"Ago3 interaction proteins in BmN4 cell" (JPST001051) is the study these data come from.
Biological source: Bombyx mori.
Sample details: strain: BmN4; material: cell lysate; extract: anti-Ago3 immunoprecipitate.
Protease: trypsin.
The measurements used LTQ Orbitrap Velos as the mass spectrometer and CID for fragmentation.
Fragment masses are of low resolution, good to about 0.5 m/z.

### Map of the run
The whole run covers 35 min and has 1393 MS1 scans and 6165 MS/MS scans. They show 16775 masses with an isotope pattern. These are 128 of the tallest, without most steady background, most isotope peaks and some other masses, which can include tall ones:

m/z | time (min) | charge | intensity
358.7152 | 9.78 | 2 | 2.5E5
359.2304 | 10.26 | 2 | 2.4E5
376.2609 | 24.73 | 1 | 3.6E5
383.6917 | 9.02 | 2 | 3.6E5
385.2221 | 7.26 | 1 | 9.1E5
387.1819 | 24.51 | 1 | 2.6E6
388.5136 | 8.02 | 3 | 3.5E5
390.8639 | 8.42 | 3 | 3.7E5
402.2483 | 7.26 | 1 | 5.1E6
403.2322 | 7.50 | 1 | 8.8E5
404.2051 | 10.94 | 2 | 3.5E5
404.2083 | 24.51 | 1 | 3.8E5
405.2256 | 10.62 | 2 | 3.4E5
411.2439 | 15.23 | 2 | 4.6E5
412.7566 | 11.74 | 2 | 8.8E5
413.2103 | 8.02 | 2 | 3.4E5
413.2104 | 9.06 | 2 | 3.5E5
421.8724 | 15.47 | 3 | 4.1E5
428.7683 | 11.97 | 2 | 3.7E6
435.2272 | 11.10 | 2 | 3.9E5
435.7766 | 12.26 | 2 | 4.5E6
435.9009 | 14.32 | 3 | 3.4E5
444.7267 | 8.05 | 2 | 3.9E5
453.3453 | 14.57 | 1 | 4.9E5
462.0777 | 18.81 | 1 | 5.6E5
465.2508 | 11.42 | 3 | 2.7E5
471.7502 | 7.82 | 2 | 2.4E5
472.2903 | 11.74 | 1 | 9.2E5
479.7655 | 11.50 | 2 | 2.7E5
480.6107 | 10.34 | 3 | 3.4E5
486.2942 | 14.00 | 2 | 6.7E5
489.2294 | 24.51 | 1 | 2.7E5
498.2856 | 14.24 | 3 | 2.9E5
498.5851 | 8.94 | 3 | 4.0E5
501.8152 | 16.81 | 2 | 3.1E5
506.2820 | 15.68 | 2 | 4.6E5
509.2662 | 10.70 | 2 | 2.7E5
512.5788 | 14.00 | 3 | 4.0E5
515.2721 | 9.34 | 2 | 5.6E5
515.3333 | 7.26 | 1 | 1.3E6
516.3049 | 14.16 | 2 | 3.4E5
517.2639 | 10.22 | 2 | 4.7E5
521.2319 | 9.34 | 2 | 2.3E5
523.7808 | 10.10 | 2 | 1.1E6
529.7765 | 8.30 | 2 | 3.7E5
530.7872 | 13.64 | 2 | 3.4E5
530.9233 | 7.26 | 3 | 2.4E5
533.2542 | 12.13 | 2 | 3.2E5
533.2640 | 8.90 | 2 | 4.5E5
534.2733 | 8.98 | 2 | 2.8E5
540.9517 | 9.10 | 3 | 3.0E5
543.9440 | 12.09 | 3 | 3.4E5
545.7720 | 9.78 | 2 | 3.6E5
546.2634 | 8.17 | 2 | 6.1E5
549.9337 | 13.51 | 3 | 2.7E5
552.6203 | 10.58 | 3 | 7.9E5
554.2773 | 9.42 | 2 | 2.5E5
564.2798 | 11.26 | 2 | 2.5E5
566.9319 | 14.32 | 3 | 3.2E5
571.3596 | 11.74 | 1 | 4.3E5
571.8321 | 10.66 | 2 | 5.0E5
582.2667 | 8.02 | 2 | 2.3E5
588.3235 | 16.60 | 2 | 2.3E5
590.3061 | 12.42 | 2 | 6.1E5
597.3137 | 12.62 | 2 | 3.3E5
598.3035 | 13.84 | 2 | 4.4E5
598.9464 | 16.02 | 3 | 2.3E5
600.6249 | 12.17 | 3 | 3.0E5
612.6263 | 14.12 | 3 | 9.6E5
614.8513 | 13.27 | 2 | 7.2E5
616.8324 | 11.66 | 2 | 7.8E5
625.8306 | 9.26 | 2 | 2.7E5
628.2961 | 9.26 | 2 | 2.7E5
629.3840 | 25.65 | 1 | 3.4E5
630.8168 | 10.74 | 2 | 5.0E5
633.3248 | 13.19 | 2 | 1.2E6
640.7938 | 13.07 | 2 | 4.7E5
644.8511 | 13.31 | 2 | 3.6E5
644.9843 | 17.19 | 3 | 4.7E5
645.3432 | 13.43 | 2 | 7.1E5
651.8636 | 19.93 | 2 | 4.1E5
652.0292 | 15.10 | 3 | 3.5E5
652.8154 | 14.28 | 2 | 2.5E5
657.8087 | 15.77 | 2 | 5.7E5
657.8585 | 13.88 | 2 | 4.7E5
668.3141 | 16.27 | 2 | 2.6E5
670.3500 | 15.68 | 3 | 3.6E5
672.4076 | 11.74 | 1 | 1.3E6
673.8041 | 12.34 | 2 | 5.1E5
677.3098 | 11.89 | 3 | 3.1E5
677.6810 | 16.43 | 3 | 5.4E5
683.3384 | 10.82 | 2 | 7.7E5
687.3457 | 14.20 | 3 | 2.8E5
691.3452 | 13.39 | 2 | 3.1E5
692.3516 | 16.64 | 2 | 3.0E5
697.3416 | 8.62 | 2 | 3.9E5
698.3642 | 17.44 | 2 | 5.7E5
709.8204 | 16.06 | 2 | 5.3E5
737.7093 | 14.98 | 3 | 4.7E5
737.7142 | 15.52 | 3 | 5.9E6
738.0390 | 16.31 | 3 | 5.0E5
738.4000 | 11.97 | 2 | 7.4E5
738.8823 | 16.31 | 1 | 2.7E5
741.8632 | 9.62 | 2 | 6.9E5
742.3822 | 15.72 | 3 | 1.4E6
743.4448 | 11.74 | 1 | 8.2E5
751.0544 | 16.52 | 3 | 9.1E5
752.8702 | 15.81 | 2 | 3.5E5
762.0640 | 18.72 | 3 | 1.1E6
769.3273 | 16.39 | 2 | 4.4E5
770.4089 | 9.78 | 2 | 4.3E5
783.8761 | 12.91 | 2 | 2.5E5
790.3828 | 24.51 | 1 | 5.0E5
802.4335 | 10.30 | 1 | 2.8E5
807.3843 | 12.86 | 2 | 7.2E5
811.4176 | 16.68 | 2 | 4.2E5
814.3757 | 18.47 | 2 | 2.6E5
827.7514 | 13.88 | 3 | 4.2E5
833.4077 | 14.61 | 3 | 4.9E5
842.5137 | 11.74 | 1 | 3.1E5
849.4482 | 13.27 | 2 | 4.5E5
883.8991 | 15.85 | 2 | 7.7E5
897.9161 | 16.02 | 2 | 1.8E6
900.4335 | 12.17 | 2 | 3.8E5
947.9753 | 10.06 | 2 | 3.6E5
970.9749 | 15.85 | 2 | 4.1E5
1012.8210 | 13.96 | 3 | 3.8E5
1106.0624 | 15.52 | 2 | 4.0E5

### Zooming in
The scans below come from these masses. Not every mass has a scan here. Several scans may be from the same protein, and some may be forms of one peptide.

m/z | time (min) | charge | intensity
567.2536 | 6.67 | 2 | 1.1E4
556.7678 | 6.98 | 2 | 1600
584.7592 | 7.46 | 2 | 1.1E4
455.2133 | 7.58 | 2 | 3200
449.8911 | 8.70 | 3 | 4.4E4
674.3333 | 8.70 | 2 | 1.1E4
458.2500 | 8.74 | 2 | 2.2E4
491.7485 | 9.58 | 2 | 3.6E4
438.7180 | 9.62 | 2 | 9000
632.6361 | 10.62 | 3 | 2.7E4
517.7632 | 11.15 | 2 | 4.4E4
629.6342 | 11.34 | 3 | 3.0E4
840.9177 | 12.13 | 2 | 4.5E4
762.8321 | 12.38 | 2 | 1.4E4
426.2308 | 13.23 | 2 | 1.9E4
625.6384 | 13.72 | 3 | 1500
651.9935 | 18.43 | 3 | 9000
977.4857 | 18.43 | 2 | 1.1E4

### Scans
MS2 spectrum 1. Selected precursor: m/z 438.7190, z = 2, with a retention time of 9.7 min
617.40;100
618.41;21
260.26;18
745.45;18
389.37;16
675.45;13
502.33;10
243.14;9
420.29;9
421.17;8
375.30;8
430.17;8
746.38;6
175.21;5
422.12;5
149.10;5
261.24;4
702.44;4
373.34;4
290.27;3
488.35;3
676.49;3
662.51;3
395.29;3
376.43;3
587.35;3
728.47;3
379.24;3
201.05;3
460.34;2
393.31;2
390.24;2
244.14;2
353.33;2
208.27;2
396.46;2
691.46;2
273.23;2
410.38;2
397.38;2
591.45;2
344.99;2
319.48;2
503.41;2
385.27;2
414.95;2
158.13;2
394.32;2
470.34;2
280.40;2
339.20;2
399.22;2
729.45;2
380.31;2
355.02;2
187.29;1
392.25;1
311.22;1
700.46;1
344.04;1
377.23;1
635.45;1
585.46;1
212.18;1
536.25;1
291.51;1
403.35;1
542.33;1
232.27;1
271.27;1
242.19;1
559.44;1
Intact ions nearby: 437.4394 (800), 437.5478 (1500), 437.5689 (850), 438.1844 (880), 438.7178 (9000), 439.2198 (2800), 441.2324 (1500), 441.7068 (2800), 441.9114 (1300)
Assigned peaks: y1 175.21, b2-NH3 243.14, b2 260.26, y2 290.27, y6^2 373.34, b3 375.30, y3 389.37, y3+i 390.24, a4 460.34, b4 488.35, y4 502.33, y4+i 503.41, b5 587.35, y5 617.40, y5+i 618.41, b6 702.44, y6-NH3 728.47, y6-NH3+i 729.45, y6 745.45, y6+i 746.38
Candidates:
1. MQDIVDR, probability 0.99
Protein: Eukaryotic translation initiation factor 4 gamma 3-like (A0A8R2M8Z1)

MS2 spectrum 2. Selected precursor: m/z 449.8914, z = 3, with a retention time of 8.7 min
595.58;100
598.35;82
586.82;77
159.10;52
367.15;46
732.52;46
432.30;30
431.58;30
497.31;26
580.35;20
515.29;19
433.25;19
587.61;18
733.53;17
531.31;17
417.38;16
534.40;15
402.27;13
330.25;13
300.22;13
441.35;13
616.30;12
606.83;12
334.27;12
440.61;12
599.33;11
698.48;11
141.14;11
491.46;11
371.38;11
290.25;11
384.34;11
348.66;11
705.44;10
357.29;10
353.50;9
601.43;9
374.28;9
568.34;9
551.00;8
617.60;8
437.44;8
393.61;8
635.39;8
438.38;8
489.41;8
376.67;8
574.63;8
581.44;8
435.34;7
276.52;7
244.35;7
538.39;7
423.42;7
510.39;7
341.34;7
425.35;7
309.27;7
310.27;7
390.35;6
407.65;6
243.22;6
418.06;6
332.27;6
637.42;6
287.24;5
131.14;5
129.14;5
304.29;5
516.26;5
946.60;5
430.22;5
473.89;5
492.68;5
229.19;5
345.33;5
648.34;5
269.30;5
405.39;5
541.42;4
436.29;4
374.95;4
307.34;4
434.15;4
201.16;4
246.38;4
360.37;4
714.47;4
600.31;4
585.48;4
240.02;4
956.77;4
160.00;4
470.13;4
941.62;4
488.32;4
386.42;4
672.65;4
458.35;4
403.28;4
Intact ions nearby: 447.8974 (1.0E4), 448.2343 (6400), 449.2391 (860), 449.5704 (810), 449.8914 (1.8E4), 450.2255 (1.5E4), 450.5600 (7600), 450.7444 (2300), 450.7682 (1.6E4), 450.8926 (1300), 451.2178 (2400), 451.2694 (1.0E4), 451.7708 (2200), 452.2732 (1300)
Assigned peaks: a2 131.14, b2-H2O 141.14, b2 159.10, b3 287.24, b7^2 357.29, y6^2 367.15, y3 371.38, a4 374.28, b4 402.27, b4+i 403.28, y7^2 417.38, y8^2 473.89, b9^2 489.41, b5-H2O 497.31, b5 515.29, y9^2 531.31, y4 534.40, y10^2 595.58, b6-H2O 598.35, b6-H2O+i 599.33, b11^2 601.43, b6 616.30, y5 635.39, y6 732.52, y6+i 733.53, y8 946.60
Candidates:
1. GTQDLTPTYHSK, probability 0.99
Protein: Eukaryotic translation initiation factor 4 gamma 3-like (A0A8R2M8Z1)

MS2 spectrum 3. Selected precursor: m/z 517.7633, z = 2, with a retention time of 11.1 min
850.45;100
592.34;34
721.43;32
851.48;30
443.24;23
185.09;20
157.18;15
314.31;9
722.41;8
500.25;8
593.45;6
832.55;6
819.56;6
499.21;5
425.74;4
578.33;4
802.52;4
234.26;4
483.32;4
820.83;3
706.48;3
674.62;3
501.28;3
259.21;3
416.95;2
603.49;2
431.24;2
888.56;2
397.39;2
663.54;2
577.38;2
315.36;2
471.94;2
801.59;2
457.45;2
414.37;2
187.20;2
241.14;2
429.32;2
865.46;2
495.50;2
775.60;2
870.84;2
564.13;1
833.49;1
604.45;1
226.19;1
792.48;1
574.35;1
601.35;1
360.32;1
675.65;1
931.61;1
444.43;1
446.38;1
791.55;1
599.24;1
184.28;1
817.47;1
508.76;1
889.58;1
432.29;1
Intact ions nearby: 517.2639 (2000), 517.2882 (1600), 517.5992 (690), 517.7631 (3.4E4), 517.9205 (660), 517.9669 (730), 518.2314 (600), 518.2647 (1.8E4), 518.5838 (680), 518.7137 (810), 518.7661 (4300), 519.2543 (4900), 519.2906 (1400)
Assigned peaks: a2 157.18, b2 185.09, y2 234.26, b3 314.31, y7^2 425.74, b4 443.24, b4+i 444.43, y5 592.34, y5+i 593.45, y6 721.43, y6+i 722.41, y7-H2O 832.55, y7 850.45, y7+i 851.48, b8 888.56, b8+i 889.58
Candidates:
1. AIEEPNFSK, probability 0.99
Protein: Eukaryotic translation initiation factor 4 gamma 3-like (A0A8R2M8Z1)

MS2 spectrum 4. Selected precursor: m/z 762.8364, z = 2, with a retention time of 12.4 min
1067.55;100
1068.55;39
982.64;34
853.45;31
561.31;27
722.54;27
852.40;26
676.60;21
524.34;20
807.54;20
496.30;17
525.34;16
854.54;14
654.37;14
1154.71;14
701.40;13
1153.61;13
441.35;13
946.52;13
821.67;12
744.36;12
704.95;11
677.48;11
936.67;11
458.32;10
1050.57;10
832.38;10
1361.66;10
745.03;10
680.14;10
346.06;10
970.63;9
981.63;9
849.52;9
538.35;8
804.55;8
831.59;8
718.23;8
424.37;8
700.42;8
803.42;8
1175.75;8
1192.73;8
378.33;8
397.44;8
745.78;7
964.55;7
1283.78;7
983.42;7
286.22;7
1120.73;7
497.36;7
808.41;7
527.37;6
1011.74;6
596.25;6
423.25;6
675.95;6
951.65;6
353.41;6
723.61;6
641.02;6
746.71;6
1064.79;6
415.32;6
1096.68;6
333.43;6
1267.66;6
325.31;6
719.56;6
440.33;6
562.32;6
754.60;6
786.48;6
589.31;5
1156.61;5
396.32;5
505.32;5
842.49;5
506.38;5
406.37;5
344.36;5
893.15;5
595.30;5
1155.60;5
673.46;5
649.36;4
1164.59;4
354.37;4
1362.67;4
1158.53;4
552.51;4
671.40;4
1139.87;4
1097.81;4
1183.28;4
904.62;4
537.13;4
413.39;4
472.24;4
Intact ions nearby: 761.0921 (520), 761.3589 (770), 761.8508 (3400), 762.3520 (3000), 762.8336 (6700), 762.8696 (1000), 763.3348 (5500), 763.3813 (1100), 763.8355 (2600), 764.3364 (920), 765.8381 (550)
Assigned peaks: y2 333.43, b3 344.36, b4-H2O 440.33, b4-NH3 441.35, b4 458.32, a5 527.37, b5-NH3 538.35, y4 561.31, y4+i 562.32, y5 676.60, y5+i 677.48, b6-H2O 700.42, b6-NH3 701.40, y6 807.54, y6+i 808.41, b7-H2O 831.59, b7-NH3 832.38, b7 849.52, b8-H2O 946.52, b8 964.55, y7 970.63, y8-NH3 or a9 1050.57, y8 1067.55, y8+i 1068.55, b10 1192.73, b11-NH3 1361.66, b11-NH3+i 1362.67
Candidates:
1. QNTNPYMDNNWK, probability 0.99
Protein: Eukaryotic translation initiation factor 4 gamma 3-like (A0A8R2M8Z1)

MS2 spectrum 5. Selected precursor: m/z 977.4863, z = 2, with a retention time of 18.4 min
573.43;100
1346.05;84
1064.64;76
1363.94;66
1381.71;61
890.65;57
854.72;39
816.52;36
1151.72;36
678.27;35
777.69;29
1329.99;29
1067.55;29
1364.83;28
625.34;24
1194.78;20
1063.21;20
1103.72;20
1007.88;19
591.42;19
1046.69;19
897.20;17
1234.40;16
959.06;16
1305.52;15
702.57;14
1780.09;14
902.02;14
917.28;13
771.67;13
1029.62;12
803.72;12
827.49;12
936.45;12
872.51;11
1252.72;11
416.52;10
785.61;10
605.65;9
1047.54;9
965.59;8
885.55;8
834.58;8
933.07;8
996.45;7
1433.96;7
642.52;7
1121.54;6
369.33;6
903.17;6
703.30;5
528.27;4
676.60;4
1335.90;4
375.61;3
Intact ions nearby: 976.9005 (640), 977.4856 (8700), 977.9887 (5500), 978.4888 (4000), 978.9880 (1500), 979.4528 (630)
Assigned peaks: y5 573.43, b5-H2O 591.42, y6 702.57, y7-H2O 785.61, y7 803.72, b7-NH3 834.58, y8-H2O 872.51, y8 890.65, b8 965.59, b9-H2O 1046.69, b9-H2O+i 1047.54, b9 1064.64, y10 1103.72, b10 1151.72, b11 1252.72, y12 1346.05, b12 1381.71, b16 1780.09
Candidates:
1. NMYSILENVSTEPTSLR, probability 0.99
Protein: Eukaryotic translation initiation factor 4 gamma 3-like (A0A8R2M8Z1)

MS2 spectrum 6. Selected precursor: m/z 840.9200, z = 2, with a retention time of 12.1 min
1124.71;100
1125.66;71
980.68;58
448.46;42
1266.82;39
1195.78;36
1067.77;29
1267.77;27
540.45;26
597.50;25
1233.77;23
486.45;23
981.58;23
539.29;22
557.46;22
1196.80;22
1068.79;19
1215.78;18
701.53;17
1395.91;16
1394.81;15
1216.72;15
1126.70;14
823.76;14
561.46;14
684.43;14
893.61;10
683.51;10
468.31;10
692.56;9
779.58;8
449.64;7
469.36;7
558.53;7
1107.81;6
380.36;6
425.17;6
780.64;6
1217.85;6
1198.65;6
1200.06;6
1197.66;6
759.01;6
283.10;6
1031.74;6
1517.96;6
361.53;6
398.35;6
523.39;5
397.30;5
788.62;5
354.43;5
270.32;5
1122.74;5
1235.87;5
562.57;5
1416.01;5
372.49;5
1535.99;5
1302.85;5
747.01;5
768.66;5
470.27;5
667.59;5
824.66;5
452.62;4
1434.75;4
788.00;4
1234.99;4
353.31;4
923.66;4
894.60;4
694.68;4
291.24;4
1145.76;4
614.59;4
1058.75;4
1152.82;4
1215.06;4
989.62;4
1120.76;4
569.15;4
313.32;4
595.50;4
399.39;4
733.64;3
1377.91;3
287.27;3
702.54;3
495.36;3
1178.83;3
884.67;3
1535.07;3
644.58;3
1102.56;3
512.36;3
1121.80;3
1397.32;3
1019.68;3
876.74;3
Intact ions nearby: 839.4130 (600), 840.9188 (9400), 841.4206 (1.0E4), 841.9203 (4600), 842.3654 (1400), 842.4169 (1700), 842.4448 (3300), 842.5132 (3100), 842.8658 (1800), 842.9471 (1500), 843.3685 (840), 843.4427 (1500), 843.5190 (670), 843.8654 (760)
Assigned peaks: b3-NH3 270.32, b3 287.27, y3 361.53, b4-H2O 397.30, b4-NH3 398.35, y4 448.46, y4+i 449.64, b5-H2O 468.31, b5 486.45, b6-H2O 539.29, b6-NH3 540.45, b6 557.46, b6+i 558.53, y5 561.46, y5+i 562.57, b7-NH3 597.50, b7 614.59, b8-H2O 683.51, b8-NH3 684.43, y6 692.56, b8 701.53, b8+i 702.54, y15^2 733.64, y7 779.58, b9 788.62, y8 893.61, y8+i 894.60, y9 980.68, y9+i 981.58, b11 989.62, y10 1067.77, y10+i 1068.79, b12-H2O 1102.56, b12 1120.76, b12+i 1121.80, y11 1124.71, y11+i 1125.66, y12-NH3 1178.83, y12 1195.78, y12+i 1196.80, b13-H2O 1215.78, b13 1233.77, y13 1266.82, y13+i 1267.77, y14-NH3 1377.91, y14 1394.81, y14+i 1395.91, b16-NH3 1517.96
Candidates:
1. NTAQAAGSSNSMISLTK, probability 0.99
Protein: Eukaryotic translation initiation factor 4 gamma 3-like (A0A8R2M8Z1)

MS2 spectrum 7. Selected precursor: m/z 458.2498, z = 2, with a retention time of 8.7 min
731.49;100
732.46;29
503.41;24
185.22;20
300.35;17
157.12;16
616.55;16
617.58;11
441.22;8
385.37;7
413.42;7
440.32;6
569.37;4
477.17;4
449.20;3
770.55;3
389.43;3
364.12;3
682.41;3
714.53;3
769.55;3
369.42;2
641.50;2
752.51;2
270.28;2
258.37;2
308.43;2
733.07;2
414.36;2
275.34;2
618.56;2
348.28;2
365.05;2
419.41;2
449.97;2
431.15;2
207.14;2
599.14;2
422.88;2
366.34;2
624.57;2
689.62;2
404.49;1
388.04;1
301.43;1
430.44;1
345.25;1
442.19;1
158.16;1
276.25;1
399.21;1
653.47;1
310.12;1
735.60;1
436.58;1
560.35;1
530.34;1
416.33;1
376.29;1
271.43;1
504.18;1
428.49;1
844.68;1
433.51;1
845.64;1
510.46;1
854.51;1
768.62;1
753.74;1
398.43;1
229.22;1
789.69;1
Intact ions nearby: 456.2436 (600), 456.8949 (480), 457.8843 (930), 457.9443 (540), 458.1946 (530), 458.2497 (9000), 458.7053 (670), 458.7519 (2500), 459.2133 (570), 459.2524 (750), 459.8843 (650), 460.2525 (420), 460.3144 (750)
Assigned peaks: b2 185.22, y2-NH3 258.37, b3 300.35, a4 385.37, y3 389.43, b4 413.42, b4+i 414.36, y4 503.41, y5 616.55, b6 641.50, y6-NH3 714.53, y6 731.49, y6+i 732.46, b7-NH3 752.51, b7 769.55
Candidates:
1. ALDINNQK, probability 0.99
Protein: Eukaryotic translation initiation factor 4 gamma 3-like (A0A8R2M8Z1)

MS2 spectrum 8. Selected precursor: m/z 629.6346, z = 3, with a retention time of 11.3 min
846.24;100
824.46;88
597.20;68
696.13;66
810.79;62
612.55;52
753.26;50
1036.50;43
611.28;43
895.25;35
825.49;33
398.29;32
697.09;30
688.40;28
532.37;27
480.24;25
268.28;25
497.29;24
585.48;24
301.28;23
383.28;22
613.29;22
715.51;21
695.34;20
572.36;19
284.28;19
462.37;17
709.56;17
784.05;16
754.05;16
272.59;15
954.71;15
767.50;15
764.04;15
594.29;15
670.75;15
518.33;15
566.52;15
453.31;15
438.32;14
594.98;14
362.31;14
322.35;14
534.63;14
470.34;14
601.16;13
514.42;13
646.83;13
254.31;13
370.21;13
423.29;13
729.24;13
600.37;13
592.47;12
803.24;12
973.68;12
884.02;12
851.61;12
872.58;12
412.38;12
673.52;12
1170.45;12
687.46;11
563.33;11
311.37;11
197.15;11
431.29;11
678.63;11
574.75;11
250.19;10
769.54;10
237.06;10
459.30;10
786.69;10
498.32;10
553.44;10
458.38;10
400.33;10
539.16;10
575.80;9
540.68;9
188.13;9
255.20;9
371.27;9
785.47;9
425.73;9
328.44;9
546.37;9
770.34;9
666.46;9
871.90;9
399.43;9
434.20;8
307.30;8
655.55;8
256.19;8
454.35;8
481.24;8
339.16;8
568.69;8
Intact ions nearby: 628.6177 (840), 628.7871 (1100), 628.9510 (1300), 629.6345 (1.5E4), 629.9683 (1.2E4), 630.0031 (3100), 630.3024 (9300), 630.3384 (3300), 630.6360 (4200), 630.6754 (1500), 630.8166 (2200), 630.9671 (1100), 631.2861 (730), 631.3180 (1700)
Assigned peaks: b2 197.15, b3-H2O 250.19, b3 or y4^2 268.28, y2 322.35, b4 383.28, y9^3 398.29, b5-NH3 480.24, b5-NH3+i 481.24, b5 497.29, b5+i 498.32, y4-NH3 518.33, b10^2 532.37, b6 594.29, y9^2 or b11^2 597.20, y5 or b7 695.34, y11^2 696.13, y12^2 753.26, y13^2 810.79, y6 824.46, y6+i 825.49, y14^2 846.24, y8 1036.50
Candidates:
1. VPADNPTRPDEC[Carbamidomethyl]VNFR, probability 0.99
Protein: Eukaryotic translation initiation factor 4 gamma 3-like (A0A8R2M8Z1)

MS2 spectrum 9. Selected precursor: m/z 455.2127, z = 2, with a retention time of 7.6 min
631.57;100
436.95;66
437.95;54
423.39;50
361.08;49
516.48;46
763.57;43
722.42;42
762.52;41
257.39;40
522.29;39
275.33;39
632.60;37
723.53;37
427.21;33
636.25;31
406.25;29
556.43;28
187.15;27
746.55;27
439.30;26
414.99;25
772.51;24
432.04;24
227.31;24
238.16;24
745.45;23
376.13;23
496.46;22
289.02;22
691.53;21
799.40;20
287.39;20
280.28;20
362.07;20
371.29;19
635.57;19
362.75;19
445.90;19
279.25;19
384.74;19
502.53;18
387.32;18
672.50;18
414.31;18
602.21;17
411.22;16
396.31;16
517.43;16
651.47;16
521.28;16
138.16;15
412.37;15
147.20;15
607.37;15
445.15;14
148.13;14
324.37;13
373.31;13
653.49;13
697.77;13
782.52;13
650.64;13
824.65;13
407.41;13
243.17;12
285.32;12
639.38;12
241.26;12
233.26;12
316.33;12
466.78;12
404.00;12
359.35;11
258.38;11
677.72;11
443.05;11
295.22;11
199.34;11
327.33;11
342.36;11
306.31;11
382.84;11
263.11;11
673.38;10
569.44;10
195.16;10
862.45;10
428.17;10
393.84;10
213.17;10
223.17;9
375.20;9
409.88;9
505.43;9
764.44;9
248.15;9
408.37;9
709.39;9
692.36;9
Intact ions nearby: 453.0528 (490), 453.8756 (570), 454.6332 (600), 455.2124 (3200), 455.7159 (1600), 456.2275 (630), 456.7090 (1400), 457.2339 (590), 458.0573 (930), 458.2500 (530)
Assigned peaks: y1 147.20, y2-H2O 257.39, y2 275.33, b2 279.25, y4 516.48, y4+i 517.43, b4 522.29, y5 631.57, y5+i 632.60, b6-H2O or y6-NH3 745.45, y6 762.52, b6 763.57, b6+i 764.44
Candidates:
1. M[Oxidation]MDQIQK, probability 0.90
Protein: Eukaryotic translation initiation factor 4 gamma 3-like (A0A8R2M8Z1)

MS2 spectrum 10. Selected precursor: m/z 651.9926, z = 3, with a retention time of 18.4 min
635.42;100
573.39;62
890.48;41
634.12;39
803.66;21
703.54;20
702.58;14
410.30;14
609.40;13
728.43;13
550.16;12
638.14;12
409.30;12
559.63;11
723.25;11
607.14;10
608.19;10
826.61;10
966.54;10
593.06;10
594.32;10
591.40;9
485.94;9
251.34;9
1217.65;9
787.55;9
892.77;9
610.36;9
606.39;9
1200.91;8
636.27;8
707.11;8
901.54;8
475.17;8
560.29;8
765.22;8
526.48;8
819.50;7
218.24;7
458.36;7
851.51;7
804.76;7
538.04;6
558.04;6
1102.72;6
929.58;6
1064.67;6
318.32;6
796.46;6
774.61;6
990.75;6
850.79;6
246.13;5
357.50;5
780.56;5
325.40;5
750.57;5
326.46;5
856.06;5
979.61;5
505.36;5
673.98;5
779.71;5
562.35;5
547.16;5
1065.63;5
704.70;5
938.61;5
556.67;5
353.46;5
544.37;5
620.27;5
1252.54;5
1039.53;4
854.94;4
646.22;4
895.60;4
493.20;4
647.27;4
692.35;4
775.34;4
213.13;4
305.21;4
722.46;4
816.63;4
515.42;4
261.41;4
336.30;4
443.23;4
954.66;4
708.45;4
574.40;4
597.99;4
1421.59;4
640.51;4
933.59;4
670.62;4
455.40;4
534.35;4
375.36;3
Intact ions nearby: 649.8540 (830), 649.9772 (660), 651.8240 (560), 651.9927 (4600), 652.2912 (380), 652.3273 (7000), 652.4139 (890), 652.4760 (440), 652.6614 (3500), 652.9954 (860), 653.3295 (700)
The same neutral mass as scan 5, in a different charge state and at about the same time. The peaks in common include scan 5's b9, y5, y6 and y7.
Assigned peaks: a2 218.24, b2 246.13, y3 375.36, b3 409.30, y4-H2O 458.36, y5 573.39, y5+i 574.40, b5-H2O 591.40, b5 609.40, y6 702.58, b6 722.46, y7 803.66, y7+i 804.76, b7 851.51, y8 or b16^2 890.48, b9 1064.67, b9+i 1065.63
Candidates:
1. NMYSILENVSTEPTSLR, probability 0.99
Protein: Eukaryotic translation initiation factor 4 gamma 3-like (A0A8R2M8Z1)

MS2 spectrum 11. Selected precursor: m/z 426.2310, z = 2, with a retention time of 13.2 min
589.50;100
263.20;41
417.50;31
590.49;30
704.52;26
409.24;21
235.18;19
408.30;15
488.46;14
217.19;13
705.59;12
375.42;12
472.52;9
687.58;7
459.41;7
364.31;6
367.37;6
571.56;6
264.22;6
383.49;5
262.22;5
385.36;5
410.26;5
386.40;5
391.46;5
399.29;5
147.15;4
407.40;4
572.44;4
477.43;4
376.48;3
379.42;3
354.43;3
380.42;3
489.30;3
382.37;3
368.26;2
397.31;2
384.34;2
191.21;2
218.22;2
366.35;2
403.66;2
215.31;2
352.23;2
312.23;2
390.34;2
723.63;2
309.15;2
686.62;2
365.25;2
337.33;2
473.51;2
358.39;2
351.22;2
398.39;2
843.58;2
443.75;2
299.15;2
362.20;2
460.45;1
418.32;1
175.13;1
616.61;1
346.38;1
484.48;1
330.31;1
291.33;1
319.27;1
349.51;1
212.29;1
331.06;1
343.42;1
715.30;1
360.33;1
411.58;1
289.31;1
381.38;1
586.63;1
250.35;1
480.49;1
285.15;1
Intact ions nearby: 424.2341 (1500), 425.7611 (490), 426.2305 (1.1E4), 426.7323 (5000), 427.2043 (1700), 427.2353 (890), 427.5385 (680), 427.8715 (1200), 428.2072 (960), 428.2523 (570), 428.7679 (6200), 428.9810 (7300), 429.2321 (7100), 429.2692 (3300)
Assigned peaks: y1 147.15, a2 235.18, y2 262.22, b2 263.20, b3 364.31, b3+i 365.25, y3 375.42, y3+i 376.48, prec-H2O^2 417.50, b4-H2O 459.41, b4-H2O+i 460.45, b4 477.43, y4 488.46, y4+i 489.30, y5-H2O 571.56, y5 589.50, b5 590.49, y6 704.52, y6+i 705.59
Candidates:
1. FDTLLDK, probability 0.99
Protein: Eukaryotic translation initiation factor 4 gamma 3-like (A0A8R2M8Z1)

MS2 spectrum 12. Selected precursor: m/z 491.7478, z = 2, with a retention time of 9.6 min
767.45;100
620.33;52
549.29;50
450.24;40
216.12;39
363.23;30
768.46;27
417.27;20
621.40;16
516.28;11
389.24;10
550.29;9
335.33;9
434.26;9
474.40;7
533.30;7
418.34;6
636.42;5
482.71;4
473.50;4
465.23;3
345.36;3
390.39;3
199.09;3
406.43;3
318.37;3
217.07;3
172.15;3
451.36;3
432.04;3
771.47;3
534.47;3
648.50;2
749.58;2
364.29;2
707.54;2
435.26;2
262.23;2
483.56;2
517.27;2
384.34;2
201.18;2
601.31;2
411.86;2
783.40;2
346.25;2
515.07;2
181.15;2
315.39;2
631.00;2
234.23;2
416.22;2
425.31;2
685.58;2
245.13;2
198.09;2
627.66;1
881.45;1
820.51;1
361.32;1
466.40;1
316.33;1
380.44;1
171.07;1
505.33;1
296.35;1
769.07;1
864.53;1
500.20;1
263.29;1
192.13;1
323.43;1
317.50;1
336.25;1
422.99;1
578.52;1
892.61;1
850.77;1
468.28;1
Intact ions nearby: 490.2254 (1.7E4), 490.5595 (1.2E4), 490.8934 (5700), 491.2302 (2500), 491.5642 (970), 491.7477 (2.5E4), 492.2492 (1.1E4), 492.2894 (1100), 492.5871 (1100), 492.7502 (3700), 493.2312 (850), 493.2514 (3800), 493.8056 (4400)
Assigned peaks: b2-NH3 199.09, b2 216.12, y3 or a3 335.33, b3 363.23, b3+i 364.29, b4-NH3 417.27, b4-NH3+i 418.34, b4 434.26, b4+i 435.26, y4 450.24, y4+i 451.36, b5-NH3 516.28, b5-NH3+i 517.27, b5 533.30, b5+i 534.47, y5 549.29, y5+i 550.29, y6 620.33, y6+i 621.40, y7 767.45, y7+i 768.46
Candidates:
1. TNFAVDTSK, probability 0.99
Protein: Eukaryotic translation initiation factor 4 gamma 3-like (A0A8R2M8Z1)

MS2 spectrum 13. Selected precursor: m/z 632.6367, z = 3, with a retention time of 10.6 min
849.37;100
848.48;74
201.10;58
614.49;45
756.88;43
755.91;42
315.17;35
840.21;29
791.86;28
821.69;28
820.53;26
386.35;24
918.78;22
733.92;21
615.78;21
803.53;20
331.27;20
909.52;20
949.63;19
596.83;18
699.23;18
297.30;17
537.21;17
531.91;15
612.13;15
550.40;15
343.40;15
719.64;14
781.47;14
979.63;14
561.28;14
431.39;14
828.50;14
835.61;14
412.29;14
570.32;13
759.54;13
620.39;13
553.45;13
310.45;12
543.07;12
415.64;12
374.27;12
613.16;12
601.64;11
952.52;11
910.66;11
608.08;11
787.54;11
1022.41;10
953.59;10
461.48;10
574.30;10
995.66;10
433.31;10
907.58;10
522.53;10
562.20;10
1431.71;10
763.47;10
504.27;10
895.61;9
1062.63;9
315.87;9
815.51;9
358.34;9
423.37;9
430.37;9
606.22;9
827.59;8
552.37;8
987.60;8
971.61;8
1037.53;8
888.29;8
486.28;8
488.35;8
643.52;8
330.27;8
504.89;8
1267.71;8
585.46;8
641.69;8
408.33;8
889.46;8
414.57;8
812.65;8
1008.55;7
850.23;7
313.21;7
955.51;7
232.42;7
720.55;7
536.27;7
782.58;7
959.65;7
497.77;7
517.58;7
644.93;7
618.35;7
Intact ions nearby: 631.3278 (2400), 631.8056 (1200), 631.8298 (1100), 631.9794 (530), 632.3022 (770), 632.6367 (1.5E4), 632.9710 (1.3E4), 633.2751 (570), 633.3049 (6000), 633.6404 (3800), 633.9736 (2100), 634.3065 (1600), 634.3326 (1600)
Assigned peaks: b2 201.10, b3 315.17, b4 386.35, y3 423.37, y8^2 504.89, y4 552.37, y12^2 755.91, y6-H2O 763.47, y6 781.47, y6+i 782.58, y13^2 791.86, y14^2 848.48, b8 888.29, y7 909.52, y7+i 910.66, b9 987.60, y8 1008.55
Candidates:
1. AENADEEEVKTQELYK, probability 0.99
Protein: Eukaryotic translation initiation factor 4 gamma 3-like (A0A8R2M8Z1)

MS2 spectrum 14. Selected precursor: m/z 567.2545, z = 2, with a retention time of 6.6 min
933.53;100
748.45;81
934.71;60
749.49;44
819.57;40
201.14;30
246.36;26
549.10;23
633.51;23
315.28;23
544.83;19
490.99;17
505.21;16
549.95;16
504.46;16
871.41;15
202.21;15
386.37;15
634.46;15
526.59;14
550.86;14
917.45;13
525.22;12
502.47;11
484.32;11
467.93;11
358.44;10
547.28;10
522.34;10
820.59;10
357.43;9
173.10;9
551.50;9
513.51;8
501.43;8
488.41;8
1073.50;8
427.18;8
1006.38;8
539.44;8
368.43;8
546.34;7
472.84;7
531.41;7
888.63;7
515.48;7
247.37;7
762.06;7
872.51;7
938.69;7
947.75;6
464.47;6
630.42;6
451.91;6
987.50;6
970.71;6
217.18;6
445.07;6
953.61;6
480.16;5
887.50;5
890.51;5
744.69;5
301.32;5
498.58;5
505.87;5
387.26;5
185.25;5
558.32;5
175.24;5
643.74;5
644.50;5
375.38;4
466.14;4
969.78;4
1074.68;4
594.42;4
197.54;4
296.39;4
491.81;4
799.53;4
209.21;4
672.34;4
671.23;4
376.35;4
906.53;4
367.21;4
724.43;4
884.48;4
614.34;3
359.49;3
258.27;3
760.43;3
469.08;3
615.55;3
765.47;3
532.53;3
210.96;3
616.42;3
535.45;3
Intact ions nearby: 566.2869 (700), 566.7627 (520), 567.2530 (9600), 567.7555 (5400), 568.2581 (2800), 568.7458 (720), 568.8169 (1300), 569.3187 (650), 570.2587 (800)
Relative to scan 13, the neutral mass is about 762.39 Da lighter. Recurring here: that scan's b2, b3, b4 and b9. Moved by the same mass: scan 13's y8 to 246.36 (y2 here).
Assigned peaks: b2 201.14, y2 246.36, b3 315.28, y3-H2O 357.43, y3-NH3 or a4 358.44, y3 375.38, b4 386.37, b4+i 387.26, b5-NH3 484.32, b5 501.43, y4 504.46, b6 630.42, y5 633.51, y6 748.45, y6+i 749.49, y7 819.57, y7+i 820.59, b8-NH3 871.41, b8-NH3+i 872.51, y8 933.53, y8+i 934.71, b9 987.50
Candidates:
1. AENADEEEVK, probability 0.99
Protein: Eukaryotic translation initiation factor 4 gamma 3-like (A0A8R2M8Z1)

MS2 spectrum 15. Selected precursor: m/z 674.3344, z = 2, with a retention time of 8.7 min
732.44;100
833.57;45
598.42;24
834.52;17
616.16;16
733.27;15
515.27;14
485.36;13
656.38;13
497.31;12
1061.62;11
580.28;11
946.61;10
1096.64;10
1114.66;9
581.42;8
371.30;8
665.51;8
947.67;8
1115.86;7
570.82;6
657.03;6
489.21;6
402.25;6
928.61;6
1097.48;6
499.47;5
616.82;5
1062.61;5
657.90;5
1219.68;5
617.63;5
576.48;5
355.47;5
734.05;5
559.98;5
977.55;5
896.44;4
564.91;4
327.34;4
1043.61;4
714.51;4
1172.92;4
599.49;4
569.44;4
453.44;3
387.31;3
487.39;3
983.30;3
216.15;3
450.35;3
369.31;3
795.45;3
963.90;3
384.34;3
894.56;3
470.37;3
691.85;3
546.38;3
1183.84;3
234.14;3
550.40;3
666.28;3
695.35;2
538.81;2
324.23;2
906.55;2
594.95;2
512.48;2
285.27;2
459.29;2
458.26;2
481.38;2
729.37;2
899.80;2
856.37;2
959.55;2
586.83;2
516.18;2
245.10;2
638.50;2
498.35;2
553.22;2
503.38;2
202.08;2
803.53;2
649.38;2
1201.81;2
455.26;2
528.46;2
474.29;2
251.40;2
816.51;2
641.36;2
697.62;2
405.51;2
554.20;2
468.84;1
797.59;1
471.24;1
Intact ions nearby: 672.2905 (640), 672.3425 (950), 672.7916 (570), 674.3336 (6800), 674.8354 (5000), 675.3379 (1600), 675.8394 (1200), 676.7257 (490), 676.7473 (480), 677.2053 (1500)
Same neutral mass as scan 2, at another charge and at about the same time. Shared peaks include that scan's b4, b5, y3, y6 and y8.
Assigned peaks: y2 234.14, y3 371.30, b4 402.25, a5 487.39, b5-H2O 497.31, b5 515.27, b5+i 516.18, b6-H2O 598.42, b7-H2O 695.35, y6-H2O 714.51, y6 732.44, y6+i 733.27, y7 833.57, y7+i 834.52, y8-H2O 928.61, y8 946.61, y8+i 947.67, b9-H2O 959.55, b9 977.55, y9-H2O 1043.61, y9 1061.62, y9+i 1062.61, b10-H2O 1096.64, b10 1114.66, b10+i 1115.86
Candidates:
1. GTQDLTPTYHSK, probability 0.99
Protein: Eukaryotic translation initiation factor 4 gamma 3-like (A0A8R2M8Z1)

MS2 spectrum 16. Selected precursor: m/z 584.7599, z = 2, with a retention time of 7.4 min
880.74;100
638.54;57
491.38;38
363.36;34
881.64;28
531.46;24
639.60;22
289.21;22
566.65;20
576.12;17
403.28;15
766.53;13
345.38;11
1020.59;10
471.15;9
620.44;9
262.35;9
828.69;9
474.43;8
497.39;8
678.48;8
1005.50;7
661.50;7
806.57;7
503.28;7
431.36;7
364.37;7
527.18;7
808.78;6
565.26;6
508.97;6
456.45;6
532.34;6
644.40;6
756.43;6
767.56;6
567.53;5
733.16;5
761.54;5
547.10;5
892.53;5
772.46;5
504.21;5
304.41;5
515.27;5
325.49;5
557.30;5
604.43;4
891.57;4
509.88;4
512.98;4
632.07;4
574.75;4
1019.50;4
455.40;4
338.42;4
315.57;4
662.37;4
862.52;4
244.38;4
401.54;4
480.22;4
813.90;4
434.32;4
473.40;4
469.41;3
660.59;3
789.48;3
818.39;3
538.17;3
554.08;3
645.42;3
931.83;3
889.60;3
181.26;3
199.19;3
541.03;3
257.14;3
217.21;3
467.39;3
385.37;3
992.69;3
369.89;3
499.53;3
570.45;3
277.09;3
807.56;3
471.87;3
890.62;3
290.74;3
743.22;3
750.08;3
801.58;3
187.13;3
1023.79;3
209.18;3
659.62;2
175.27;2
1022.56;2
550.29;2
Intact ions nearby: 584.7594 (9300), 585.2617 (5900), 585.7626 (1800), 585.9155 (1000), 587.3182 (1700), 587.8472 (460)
Assigned peaks: y2 262.35, b2 289.21, y3-H2O 345.38, y3 363.36, y3+i 364.37, b3-H2O 385.37, b3 403.28, y4-H2O 473.40, y4-NH3 474.43, y4 491.38, b4 531.46, b4+i 532.34, prec-H2O^2 576.12, y5-H2O 620.44, y5 638.54, y5+i 639.60, b5-NH3 661.50, b5-NH3+i 662.37, b5 678.48, y6 766.53, y6+i 767.56, b6-NH3 789.48, b6 806.57, b6+i 807.56, y7 880.74, y7+i 881.64, b7-H2O 889.60, b8 1022.56
Candidates:
1. C[Carbamidomethyl]QNQFQTDK, probability 0.99
Protein: Eukaryotic translation initiation factor 4 gamma 3-like (A0A8R2M8Z1)

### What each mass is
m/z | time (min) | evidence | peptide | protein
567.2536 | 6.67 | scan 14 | AENADEEEVK | Eukaryotic translation initiation factor 4 gamma 3-like (A0A8R2M8Z1)
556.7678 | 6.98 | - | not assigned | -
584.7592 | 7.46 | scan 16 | C[Carbamidomethyl]QNQFQTDK | Eukaryotic translation initiation factor 4 gamma 3-like (A0A8R2M8Z1)
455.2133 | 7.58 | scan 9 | M[Oxidation]MDQIQK | Eukaryotic translation initiation factor 4 gamma 3-like (A0A8R2M8Z1)
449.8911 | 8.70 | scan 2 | GTQDLTPTYHSK | Eukaryotic translation initiation factor 4 gamma 3-like (A0A8R2M8Z1)
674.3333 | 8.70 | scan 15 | GTQDLTPTYHSK | Eukaryotic translation initiation factor 4 gamma 3-like (A0A8R2M8Z1)
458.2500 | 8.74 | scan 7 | ALDINNQK | Eukaryotic translation initiation factor 4 gamma 3-like (A0A8R2M8Z1)
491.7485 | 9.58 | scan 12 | TNFAVDTSK | Eukaryotic translation initiation factor 4 gamma 3-like (A0A8R2M8Z1)
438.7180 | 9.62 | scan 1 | MQDIVDR | Eukaryotic translation initiation factor 4 gamma 3-like (A0A8R2M8Z1)
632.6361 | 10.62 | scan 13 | AENADEEEVKTQELYK | Eukaryotic translation initiation factor 4 gamma 3-like (A0A8R2M8Z1)
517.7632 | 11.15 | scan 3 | AIEEPNFSK | Eukaryotic translation initiation factor 4 gamma 3-like (A0A8R2M8Z1)
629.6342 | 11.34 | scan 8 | VPADNPTRPDEC[Carbamidomethyl]VNFR | Eukaryotic translation initiation factor 4 gamma 3-like (A0A8R2M8Z1)
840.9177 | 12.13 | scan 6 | NTAQAAGSSNSMISLTK | Eukaryotic translation initiation factor 4 gamma 3-like (A0A8R2M8Z1)
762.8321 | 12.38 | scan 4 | QNTNPYMDNNWK | Eukaryotic translation initiation factor 4 gamma 3-like (A0A8R2M8Z1)
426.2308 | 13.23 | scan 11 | FDTLLDK | Eukaryotic translation initiation factor 4 gamma 3-like (A0A8R2M8Z1)
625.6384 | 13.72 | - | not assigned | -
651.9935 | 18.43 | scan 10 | NMYSILENVSTEPTSLR | Eukaryotic translation initiation factor 4 gamma 3-like (A0A8R2M8Z1)
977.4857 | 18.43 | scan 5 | NMYSILENVSTEPTSLR | Eukaryotic translation initiation factor 4 gamma 3-like (A0A8R2M8Z1)

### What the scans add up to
- Scans 1, 2, 3, 4, 5, 6, 7, 8, 9, 10, 11, 12, 13, 14, 15 and 16: 14 peptides of Eukaryotic translation initiation factor 4 gamma 3-like (A0A8R2M8Z1). These scans cover residues 1044-1059, 1073-1079, 1082-1089, 1102-1110, 1124-1139, 1146-1154, 1259-1265, 1301-1307, 1344-1355, 1359-1367 and 1395-1440 of its 1869 residues.